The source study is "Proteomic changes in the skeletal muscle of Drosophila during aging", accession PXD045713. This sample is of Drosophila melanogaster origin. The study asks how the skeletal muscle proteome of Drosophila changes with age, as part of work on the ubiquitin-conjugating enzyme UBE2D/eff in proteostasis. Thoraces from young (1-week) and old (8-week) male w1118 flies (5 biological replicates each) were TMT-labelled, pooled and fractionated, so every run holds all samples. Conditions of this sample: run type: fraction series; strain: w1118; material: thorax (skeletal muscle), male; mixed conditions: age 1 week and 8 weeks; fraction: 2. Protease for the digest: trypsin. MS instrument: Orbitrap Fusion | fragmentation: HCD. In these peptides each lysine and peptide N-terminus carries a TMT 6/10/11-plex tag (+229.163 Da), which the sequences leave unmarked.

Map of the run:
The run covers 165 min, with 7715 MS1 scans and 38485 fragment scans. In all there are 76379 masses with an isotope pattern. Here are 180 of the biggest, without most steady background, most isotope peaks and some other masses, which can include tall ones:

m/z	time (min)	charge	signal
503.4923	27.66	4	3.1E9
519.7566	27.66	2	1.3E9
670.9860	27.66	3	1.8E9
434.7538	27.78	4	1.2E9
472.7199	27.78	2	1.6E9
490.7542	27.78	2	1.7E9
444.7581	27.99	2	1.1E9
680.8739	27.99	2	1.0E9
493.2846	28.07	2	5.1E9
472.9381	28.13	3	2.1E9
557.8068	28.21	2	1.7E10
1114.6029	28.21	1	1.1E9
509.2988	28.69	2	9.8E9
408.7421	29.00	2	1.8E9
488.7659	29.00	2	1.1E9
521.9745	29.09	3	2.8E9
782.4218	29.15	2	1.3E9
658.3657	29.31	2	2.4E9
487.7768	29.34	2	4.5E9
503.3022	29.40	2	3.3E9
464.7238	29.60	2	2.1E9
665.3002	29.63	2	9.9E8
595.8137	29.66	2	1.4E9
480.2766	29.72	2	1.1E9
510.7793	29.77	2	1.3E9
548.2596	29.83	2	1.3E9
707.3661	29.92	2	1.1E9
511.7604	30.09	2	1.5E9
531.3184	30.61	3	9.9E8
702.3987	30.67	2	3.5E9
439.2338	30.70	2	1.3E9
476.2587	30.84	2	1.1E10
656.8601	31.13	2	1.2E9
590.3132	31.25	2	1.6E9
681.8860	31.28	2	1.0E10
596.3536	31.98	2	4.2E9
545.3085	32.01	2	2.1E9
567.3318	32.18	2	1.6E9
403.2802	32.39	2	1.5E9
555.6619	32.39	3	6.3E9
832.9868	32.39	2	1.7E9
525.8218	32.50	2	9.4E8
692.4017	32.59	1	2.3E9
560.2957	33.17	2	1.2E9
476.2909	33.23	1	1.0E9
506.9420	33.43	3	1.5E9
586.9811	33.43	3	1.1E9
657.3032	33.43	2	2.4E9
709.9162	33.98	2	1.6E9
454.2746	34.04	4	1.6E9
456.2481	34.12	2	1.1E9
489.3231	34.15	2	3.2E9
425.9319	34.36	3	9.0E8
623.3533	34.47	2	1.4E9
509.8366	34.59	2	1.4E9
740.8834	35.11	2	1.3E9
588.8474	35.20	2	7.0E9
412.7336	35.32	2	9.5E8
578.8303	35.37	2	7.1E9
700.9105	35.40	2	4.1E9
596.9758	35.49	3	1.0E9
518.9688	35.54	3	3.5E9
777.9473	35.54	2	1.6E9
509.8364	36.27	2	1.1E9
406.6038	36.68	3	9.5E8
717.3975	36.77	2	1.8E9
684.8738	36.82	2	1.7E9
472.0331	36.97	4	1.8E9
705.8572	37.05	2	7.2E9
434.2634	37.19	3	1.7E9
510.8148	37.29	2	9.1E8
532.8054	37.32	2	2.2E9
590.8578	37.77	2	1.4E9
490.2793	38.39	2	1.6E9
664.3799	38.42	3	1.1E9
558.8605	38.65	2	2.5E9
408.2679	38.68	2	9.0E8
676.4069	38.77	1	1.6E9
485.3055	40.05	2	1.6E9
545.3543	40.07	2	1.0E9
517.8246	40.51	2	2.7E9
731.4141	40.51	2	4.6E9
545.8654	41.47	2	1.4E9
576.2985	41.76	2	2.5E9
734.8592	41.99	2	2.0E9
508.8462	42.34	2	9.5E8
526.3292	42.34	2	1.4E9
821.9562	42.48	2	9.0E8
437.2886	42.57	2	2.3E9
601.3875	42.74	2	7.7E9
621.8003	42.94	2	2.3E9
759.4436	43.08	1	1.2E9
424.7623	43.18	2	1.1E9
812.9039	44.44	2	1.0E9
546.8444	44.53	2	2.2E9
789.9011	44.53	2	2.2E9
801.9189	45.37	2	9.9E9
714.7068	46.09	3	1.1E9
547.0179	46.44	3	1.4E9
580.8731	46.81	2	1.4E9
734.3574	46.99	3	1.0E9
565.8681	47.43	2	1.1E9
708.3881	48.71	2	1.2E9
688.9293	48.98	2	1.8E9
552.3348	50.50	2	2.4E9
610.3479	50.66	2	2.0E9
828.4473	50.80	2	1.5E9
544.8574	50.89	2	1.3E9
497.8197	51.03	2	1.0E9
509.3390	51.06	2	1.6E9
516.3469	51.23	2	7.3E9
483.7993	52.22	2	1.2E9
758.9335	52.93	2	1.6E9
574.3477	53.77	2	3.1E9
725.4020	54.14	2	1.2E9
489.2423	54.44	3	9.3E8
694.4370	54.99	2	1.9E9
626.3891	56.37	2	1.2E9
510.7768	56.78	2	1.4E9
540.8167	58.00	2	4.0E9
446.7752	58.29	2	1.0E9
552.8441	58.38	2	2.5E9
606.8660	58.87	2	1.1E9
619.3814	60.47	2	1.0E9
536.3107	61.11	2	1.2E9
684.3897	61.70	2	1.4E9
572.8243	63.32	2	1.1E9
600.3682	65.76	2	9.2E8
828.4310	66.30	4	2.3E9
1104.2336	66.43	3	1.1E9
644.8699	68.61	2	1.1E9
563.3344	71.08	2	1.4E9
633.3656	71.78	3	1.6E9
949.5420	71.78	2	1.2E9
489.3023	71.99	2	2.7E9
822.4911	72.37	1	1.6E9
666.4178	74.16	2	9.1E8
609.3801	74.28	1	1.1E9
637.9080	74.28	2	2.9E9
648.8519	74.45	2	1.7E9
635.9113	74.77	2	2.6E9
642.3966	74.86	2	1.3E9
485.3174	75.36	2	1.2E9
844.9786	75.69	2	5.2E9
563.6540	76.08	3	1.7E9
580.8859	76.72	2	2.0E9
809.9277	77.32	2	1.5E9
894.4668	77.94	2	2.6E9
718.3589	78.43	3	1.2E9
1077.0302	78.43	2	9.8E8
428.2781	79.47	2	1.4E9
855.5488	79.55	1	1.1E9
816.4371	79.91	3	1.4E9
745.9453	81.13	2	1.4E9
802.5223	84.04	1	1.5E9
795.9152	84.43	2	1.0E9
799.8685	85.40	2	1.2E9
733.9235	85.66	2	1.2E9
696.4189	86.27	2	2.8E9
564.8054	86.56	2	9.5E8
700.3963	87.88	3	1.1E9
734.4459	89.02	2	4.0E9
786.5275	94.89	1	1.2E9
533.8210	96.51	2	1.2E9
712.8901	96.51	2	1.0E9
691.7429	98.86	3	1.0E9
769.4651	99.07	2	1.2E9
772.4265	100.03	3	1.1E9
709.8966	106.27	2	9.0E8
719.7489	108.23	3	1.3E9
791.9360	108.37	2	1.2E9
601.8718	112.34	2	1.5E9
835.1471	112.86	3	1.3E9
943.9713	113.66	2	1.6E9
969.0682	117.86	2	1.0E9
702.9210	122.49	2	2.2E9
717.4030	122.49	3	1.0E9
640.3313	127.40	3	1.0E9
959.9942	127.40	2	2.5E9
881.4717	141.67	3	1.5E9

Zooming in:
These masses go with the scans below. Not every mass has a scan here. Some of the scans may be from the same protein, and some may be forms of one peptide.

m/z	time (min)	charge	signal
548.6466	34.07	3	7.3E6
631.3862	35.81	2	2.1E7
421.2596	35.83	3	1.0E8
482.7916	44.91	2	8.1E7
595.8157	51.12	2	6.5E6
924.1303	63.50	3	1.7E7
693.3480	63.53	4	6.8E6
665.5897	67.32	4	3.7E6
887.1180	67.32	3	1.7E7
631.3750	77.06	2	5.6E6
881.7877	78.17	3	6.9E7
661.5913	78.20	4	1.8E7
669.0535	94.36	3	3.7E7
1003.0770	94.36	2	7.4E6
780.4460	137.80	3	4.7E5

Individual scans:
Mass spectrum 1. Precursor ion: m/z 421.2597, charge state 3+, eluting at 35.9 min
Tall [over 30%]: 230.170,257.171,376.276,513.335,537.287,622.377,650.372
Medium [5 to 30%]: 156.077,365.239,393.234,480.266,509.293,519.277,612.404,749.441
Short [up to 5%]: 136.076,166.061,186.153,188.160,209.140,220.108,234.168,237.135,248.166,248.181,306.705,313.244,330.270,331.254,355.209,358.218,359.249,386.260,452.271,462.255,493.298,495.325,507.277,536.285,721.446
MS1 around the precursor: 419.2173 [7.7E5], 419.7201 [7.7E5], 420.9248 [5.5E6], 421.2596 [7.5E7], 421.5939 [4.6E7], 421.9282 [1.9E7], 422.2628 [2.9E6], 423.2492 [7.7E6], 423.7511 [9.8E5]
Shortlist:
#1 YSGIVHK (firm, 99%)
Fragment ions:
- 136.076: imm(Y)
- 209.140: int. VH-CO
- 230.170: whole tag
- 237.135: int. VH
- 257.171: y2++
- 306.705: y3++
- 359.249: y1-NH3
- 365.239: a1
- 376.276: y1
- 393.234: b1
- 452.271: a2
- 462.255: b2-H2O
- 480.266: b2
- 495.325: y2-H2O
- 509.293: a3
- 513.335: y2
- 519.277: b3-H2O
- 537.287: b3
- 612.404: y3
- 622.377: a4
- 650.372: b4
- 721.446: a5
- 749.441: b5

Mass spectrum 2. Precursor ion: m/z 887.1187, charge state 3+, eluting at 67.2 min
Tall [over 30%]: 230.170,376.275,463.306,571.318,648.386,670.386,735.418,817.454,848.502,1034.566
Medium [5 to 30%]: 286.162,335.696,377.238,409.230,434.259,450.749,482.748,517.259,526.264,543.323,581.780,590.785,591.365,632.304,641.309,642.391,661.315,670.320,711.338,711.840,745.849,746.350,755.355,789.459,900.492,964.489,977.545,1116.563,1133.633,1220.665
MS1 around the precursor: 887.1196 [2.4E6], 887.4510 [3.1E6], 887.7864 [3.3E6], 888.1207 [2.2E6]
Shortlist:
#1 FGHVFM[Oxidation]SETGTSVGEISGQSK (firm, 99%)
Fragment ions:
- 230.170: whole tag
- 286.162: b3++
- 335.696: b4++
- 376.275: y1
- 377.238: b1
- 409.230: b5++
- 434.259: b2
- 463.306: y2
- 482.748: b6++
- 517.259: b7-H2O++
- 526.264: b7++
- 543.323: a3
- 571.318: b3
- 581.780: b8-H2O++
- 590.785: b8++
- 591.365: y3
- 632.304: b9-H2O++
- 641.309: b9++
- 642.391: a4
- 648.386: y4
- 670.386: b4
- 711.338: b11-H2O++
- 711.840: b11-H2O++ 13C
- 735.418: y5
- 789.459: a5
- 817.454: b5
- 848.502: y6
- 900.492: b6-CH4SO
- 964.489: b6
- 977.545: y7
- 1034.566: y8
- 1116.563: b8-CH4SO
- 1133.633: y9
- 1220.665: y10

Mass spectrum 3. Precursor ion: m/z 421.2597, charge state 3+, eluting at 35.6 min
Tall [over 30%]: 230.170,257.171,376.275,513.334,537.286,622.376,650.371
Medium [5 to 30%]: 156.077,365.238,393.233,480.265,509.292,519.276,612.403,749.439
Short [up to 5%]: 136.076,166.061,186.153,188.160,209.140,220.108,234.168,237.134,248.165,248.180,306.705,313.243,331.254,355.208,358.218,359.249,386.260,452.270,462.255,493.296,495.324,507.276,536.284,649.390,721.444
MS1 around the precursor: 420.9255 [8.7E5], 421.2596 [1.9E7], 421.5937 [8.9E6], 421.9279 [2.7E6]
The same precursor as scan 1 and at about the same time. Shared peaks include scan 1's b3, b4, b5, y1, y2, y2++, y3 and y3++.
Shortlist:
#1 YSGIVHK (firm, 99%)
Fragment ions:
- 136.076: imm(Y)
- 209.140: int. VH-CO
- 230.170: whole tag
- 237.134: int. VH
- 257.171: y2++
- 306.705: y3++
- 359.249: y1-NH3
- 365.238: a1
- 376.275: y1
- 393.233: b1
- 452.270: a2
- 462.255: b2-H2O
- 480.265: b2
- 495.324: y2-H2O
- 509.292: a3
- 513.334: y2
- 519.276: b3-H2O
- 537.286: b3
- 612.403: y3
- 622.376: a4
- 650.371: b4
- 721.444: a5
- 749.439: b5

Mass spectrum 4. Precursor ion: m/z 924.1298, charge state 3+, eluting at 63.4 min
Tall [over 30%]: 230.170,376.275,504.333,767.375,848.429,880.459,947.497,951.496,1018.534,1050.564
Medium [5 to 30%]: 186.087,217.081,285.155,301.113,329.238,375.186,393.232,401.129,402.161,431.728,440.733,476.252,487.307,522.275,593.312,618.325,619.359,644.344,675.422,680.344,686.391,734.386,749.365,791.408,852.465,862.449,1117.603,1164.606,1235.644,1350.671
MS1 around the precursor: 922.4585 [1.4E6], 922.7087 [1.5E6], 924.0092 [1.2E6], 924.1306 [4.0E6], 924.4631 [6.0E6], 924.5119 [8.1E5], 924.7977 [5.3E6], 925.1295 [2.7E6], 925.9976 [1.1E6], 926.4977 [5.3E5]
Shortlist:
#1 YEASSIAVNADTSDVAVGGDDQK (firm, 99%)
Fragment ions:
- 186.087: int. NA
- 217.081: int. DT
- 230.170: whole tag
- 285.155: int. AVN
- 301.113: int. NAD
- 376.275: y1
- 393.232: b1
- 402.161: int. NADT
- 487.307: y2-NH3
- 504.333: y2
- 522.275: b2
- 593.312: b3
- 619.359: y3
- 680.344: b4
- 734.386: y4
- 749.365: b5-H2O
- 767.375: b5
- 791.408: y5
- 848.429: y6
- 852.465: a6
- 862.449: b6-H2O
- 880.459: b6
- 947.497: y7
- 951.496: b7
- 1018.534: y8
- 1050.564: b8
- 1117.603: y9
- 1164.606: b9
- 1235.644: b10
- 1350.671: b11

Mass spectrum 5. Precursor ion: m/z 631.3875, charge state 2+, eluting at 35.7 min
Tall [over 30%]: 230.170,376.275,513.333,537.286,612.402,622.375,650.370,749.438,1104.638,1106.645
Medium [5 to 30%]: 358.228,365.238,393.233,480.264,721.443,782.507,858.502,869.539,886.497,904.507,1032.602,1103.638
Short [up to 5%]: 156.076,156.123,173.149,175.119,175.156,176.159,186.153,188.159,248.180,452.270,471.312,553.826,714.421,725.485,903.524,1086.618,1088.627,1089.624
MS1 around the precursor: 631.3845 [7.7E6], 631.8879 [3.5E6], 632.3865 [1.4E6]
Same neutral mass as scan 1, at another charge and at about the same time. The peaks in common include that scan's b1, b2, b3, b4, b5, y1, y2 and y3.
Shortlist:
#1 YSGIVHK (firm, 99%)
Fragment ions:
- 230.170: whole tag
- 365.238: a1
- 376.275: y1
- 393.233: b1
- 452.270: a2
- 480.264: b2
- 513.333: y2
- 537.286: b3
- 612.402: y3
- 622.375: precursor-H2O++
- 650.370: b4
- 721.443: a5
- 725.485: y4
- 749.438: b5
- 782.507: y5
- 858.502: a6
- 869.539: y6
- 886.497: b6

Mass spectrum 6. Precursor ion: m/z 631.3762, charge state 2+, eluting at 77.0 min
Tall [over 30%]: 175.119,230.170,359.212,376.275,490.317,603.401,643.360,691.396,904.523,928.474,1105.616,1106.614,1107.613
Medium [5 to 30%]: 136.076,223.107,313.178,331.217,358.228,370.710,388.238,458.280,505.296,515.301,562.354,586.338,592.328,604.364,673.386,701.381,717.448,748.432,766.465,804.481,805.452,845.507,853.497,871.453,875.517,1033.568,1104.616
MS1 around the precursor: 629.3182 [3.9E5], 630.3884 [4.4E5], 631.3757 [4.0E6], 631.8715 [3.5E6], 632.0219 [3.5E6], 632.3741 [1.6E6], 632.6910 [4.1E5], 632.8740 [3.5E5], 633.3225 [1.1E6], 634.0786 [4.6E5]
Shortlist:
#1 QFVLQLER (good, 90%)
Fragment ions:
- 175.119: y1
- 230.170: whole tag
- 358.228: b1
- 505.296: b2
- 604.364: b3
- 717.448: b4
- 845.507: b5
- 904.523: y7

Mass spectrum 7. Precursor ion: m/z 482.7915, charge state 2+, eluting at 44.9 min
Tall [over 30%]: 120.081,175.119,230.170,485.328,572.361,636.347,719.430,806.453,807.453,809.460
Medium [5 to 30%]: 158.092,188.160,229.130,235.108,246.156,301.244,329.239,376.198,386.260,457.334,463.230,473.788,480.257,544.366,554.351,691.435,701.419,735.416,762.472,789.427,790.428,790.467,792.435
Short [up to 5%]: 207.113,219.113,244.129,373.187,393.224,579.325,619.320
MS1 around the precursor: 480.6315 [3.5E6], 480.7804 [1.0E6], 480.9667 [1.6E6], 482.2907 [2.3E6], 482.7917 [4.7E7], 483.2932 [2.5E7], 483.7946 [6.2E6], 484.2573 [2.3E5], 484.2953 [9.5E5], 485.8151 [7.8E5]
Shortlist:
#1 VGVSFAR (firm, 99%)
Fragment ions:
- 120.081: imm(F)
- 158.092: y1-NH3
- 175.119: y1
- 207.113: int. SF-CO
- 219.113: int. FA
- 229.130: y2-NH3
- 230.170: whole tag
- 235.108: int. SF
- 244.129: int. GVS
- 246.156: y2
- 301.244: a1
- 329.239: b1
- 376.198: y3-NH3
- 386.260: b2
- 393.224: y3
- 457.334: a3
- 463.230: y4-NH3
- 473.788: precursor-H2O++
- 480.257: y4
- 485.328: b3
- 544.366: a4
- 554.351: b4-H2O
- 572.361: b4
- 579.325: y5
- 619.320: y6-NH3
- 636.347: y6
- 691.435: a5
- 701.419: b5-H2O
- 719.430: b5
- 762.472: a6
- 790.467: b6

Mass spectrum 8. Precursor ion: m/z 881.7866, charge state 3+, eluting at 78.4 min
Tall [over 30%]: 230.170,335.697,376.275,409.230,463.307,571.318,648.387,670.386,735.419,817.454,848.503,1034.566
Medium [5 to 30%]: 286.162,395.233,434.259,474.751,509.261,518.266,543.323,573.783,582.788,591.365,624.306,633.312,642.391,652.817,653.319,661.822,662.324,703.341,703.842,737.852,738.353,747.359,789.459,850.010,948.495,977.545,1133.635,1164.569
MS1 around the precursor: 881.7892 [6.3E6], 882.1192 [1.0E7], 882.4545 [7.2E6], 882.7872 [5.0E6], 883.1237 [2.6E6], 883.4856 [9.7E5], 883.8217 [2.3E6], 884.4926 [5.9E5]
Compared with scan 2, this peptide measures about 16.00 Da lighter. Shared peaks include that scan's y2, y3, y4, y5, y6, y7, y8 and y9. Shifted by that mass, divided by the ion's charge: that scan's b6 to 948.495, b6++ to 474.751, b7++ to 518.266, b8++ to 582.788, b9++ to 633.312.
Shortlist:
#1 FGHVFMSETGTSVGEISGQSK (firm, 99%)
Fragment ions:
- 230.170: whole tag
- 286.162: b3++
- 335.697: b4++
- 376.275: y1
- 409.230: b5++
- 434.259: b2
- 463.307: y2
- 474.751: b6++
- 509.261: b7-H2O++
- 518.266: b7++
- 543.323: a3
- 571.318: b3
- 573.783: b8-H2O++
- 582.788: b8++
- 591.365: y3
- 624.306: b9-H2O++
- 633.312: b9++
- 642.391: a4
- 648.387: y4
- 652.817: b10-H2O++
- 653.319: b10-H2O++ 13C
- 661.822: b10++
- 662.324: b10++ 13C
- 670.386: b4
- 703.341: b11-H2O++
- 703.842: b11-H2O++ 13C
- 735.419: y5
- 789.459: a5
- 817.454: b5
- 848.503: y6
- 948.495: b6
- 977.545: y7
- 1034.566: y8
- 1133.635: y9
- 1164.569: b8

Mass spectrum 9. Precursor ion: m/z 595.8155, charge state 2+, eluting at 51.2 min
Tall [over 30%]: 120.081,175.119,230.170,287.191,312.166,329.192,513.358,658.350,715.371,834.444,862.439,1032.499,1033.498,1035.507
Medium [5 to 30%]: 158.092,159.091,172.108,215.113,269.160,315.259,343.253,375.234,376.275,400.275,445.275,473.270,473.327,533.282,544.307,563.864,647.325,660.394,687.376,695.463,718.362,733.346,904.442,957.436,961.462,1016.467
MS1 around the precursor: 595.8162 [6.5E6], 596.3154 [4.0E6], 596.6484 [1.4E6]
Shortlist:
#1 GWANGFPGR (firm, 99%)
Fragment ions:
- 120.081: imm(F)
- 158.092: y1-NH3
- 159.091: imm(W)
- 175.119: y1
- 215.113: y2-NH3
- 230.170: whole tag
- 287.191: b1
- 312.166: y3-NH3
- 329.192: y3
- 445.275: a2
- 473.270: b2
- 533.282: y5
- 544.307: b3
- 647.325: y6
- 658.350: b4
- 687.376: a5
- 715.371: b5
- 718.362: y7
- 834.444: a6
- 862.439: b6
- 904.442: y8
Probably co-isolated: IGIM[Oxidation]VASHNEDTVR (3+), giving y3 375.234, b2 400.275, b3 513.358, b4 660.394, y6 733.346, y8 957.436

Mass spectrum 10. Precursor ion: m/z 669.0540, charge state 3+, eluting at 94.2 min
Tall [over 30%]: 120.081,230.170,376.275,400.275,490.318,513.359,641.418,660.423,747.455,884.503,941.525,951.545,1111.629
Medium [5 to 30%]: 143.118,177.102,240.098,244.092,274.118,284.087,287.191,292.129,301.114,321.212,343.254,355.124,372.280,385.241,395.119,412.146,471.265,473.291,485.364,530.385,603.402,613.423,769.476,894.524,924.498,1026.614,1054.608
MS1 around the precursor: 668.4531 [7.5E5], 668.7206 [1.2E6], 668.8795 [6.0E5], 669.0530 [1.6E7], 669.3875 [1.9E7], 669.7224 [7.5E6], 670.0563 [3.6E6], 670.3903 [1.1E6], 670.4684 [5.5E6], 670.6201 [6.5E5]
Shortlist:
#1 GIIQQDGLGFSGLNK (firm, 99%)
Fragment ions:
- 120.081: imm(F)
- 230.170: whole tag
- 244.092: int. QD
- 274.118: int. GFS-H2O
- 287.191: b1
- 292.129: int. GFS
- 301.114: int. QDG
- 372.280: a2
- 376.275: y1
- 400.275: b2
- 473.291: y2-NH3
- 485.364: a3
- 490.318: y2
- 513.359: b3
- 603.402: y3
- 613.423: a4
- 641.418: b4
- 660.423: y4
- 747.455: y5
- 769.476: b5
- 884.503: b6
- 894.524: y6
- 924.498: b7-NH3
- 941.525: b7
- 951.545: y7
- 1026.614: a8
- 1054.608: b8
- 1111.629: b9

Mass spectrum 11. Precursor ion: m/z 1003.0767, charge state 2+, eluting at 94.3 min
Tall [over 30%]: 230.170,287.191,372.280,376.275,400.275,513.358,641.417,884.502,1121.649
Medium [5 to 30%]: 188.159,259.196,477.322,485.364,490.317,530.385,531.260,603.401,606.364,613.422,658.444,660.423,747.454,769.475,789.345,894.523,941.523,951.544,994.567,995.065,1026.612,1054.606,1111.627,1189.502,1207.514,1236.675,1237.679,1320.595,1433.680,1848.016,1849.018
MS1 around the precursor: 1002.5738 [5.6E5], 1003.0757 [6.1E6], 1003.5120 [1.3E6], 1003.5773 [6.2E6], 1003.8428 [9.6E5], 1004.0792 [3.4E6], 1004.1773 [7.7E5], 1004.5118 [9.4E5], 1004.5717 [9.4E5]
The same neutral mass as scan 10, in a different charge state and at about the same time. Shared peaks include scan 10's b9, y1, y2, y3, y4, y5, y6 and y7.
Shortlist:
#1 GIIQQDGLGFSGLNK (firm, 99%)
Fragment ions:
- 230.170: whole tag
- 259.196: a1
- 287.191: b1
- 372.280: a2
- 376.275: y1
- 400.275: b2
- 485.364: a3
- 490.317: y2
- 513.358: b3
- 603.401: y3
- 613.422: a4
- 641.417: b4
- 660.423: y4
- 747.454: y5
- 769.475: b5
- 884.502: b6
- 894.523: y6
- 941.523: b7
- 951.544: y7
- 994.567: precursor-NH3++
- 995.065: precursor-NH3++ 13C
- 1026.612: a8
- 1054.606: b8
- 1111.627: b9
- 1121.649: y9
- 1236.675: y10
- 1237.679: y10 13C
Probably co-isolated: EGDEETTESLLHSLTTTETVETK (3+), giving y2 477.322, b3 531.260, y3 606.364, b5 789.345, b9 1207.514, b10 1320.595, b11 1433.680

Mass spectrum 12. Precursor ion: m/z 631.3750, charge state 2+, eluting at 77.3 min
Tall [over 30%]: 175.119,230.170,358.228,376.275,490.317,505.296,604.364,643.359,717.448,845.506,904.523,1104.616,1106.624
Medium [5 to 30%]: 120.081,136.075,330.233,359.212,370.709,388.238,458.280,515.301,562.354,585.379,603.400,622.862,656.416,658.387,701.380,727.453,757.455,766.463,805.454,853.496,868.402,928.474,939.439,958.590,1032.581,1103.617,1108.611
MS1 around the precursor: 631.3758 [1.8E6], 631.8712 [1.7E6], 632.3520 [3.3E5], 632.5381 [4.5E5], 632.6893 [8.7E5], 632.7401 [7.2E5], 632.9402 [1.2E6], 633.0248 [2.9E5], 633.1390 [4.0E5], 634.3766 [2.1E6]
The same precursor as scan 6 and at about the same time. Shared peaks include scan 6's b1, b2, b3, b4, b5, y1 and y7.
Shortlist:
#1 QFVLQLER (firm, 99%)
Fragment ions:
- 120.081: imm(F)
- 175.119: y1
- 230.170: whole tag
- 330.233: a1
- 358.228: b1
- 505.296: b2
- 604.364: b3
- 622.862: precursor-NH3++
- 658.387: y5
- 717.448: b4
- 757.455: y6
- 845.506: b5
- 904.523: y7
- 958.590: b6

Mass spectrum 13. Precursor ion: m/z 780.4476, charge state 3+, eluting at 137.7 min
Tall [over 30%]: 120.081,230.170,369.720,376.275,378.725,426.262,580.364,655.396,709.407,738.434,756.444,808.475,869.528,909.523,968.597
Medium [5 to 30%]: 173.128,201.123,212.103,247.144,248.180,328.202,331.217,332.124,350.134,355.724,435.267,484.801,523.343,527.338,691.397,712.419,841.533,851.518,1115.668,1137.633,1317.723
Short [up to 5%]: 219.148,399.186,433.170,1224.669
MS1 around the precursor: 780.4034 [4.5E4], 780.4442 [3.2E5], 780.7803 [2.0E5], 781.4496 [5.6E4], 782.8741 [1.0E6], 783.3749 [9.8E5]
Shortlist:
#1 TPVQTIVFSDLTVEGFK (firm, 99%)
Fragment ions:
- 120.081: imm(F)
- 173.128: int. TV-CO
- 201.123: int. TV
- 219.148: int. VF-CO
- 230.170: whole tag
- 247.144: int. VF
- 331.217: b1
- 332.124: int. FSD-H2O
- 350.134: int. FSD
- 376.275: y1
- 523.343: y2
- 527.338: b3
- 580.364: y3
- 655.396: b4
- 691.397: y4-H2O
- 709.407: y4
- 738.434: b5-H2O
- 756.444: b5
- 808.475: y5
- 841.533: a6
- 851.518: b6-H2O
- 869.528: b6
- 909.523: y6
- 968.597: b7
- 1115.668: b8
- 1137.633: y8
- 1224.669: y9
- 1317.723: b10

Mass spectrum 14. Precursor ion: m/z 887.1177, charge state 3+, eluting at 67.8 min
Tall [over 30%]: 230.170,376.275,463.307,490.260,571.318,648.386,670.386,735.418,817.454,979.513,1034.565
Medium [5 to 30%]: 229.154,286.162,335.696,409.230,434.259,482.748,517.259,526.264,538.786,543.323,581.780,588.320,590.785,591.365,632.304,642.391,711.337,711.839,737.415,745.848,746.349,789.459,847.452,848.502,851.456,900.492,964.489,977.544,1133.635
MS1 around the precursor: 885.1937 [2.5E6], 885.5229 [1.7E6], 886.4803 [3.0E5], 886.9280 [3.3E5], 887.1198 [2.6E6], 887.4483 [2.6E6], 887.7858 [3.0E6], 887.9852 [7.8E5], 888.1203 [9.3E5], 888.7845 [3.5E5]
The same precursor as scan 2. Recurring here: scan 2's y2, y3, y4, y5, y6, y7, y8 and y9.
Shortlist:
#1 FGHVFM[Oxidation]SETGTSVGEISGQSK (firm, 99%)
Fragment ions:
- 230.170: whole tag
- 286.162: b3++
- 335.696: b4++
- 376.275: y1
- 409.230: b5++
- 434.259: b2
- 463.307: y2
- 482.748: b6++
- 517.259: b7-H2O++
- 526.264: b7++
- 543.323: a3
- 571.318: b3
- 581.780: b8-H2O++
- 590.785: b8++
- 591.365: y3
- 632.304: b9-H2O++
- 642.391: a4
- 648.386: y4
- 670.386: b4
- 711.337: b11-H2O++
- 711.839: b11-H2O++ 13C
- 735.418: y5
- 789.459: a5
- 817.454: b5
- 848.502: y6
- 900.492: b6-CH4SO
- 964.489: b6
- 977.544: y7
- 1034.565: y8
- 1133.635: y9

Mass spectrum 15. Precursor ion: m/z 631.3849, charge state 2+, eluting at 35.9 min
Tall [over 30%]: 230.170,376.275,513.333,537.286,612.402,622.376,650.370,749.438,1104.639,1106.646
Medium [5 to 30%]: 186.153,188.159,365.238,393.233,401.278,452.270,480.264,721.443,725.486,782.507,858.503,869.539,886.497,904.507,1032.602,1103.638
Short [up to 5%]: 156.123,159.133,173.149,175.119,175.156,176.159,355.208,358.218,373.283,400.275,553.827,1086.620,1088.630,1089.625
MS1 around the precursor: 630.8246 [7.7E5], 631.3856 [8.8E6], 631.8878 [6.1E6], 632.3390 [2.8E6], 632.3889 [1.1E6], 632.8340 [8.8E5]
The same neutral mass as scan 1, in a different charge state and at about the same time. Recurring here: that scan's b1, b2, b3, b4, b5, y1, y2 and y3.
Shortlist:
#1 YSGIVHK (firm, 99%)
Fragment ions:
- 230.170: whole tag
- 365.238: a1
- 376.275: y1
- 393.233: b1
- 452.270: a2
- 480.264: b2
- 513.333: y2
- 537.286: b3
- 612.402: y3
- 622.376: precursor-H2O++
- 650.370: b4
- 721.443: a5
- 725.486: y4
- 749.438: b5
- 782.507: y5
- 858.503: a6
- 869.539: y6
- 886.497: b6

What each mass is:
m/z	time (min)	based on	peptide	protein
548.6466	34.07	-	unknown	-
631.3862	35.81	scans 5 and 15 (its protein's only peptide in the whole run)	YSGIVHK	RpL28 (rests on one peptide)
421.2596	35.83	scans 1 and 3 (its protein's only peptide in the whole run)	YSGIVHK	RpL28 (rests on one peptide)
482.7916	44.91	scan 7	VGVSFAR	RH54067p (Q8SXE7)
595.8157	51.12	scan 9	GWANGFPGR	mesh
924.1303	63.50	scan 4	YEASSIAVNADTSDVAVGGDDQK	flr
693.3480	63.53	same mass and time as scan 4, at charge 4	YEASSIAVNADTSDVAVGGDDQK	flr
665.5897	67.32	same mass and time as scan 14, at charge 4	FGHVFM[Oxidation]SETGTSVGEISGQSK	flr
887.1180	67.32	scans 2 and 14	FGHVFM[Oxidation]SETGTSVGEISGQSK	flr
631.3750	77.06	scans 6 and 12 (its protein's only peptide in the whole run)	QFVLQLER	IP22107p (A9UN79) (rests on one peptide)
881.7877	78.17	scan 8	FGHVFMSETGTSVGEISGQSK	flr
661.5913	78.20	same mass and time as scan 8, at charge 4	FGHVFMSETGTSVGEISGQSK	flr
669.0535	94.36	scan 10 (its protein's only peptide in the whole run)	GIIQQDGLGFSGLNK	Mitochondrial 2-oxodicarboxylate carrier (Q9V3T2) (rests on one peptide)
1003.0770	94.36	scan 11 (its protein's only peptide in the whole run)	GIIQQDGLGFSGLNK	Mitochondrial 2-oxodicarboxylate carrier (Q9V3T2) (rests on one peptide)
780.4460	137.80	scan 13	TPVQTIVFSDLTVEGFK	RH54067p (Q8SXE7)

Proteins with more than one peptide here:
- Scans 2, 4, 8 and 14: 2 peptides of Actin-interacting protein 1 (flr, Q9VU68). These scans cover residues 133-153 and 447-469 of its 608 residues.
- Scans 7 and 13: 2 peptides of RH54067p (CG9498, Q8SXE7). These scans cover residues 58-64 and 132-148 of its 424 residues.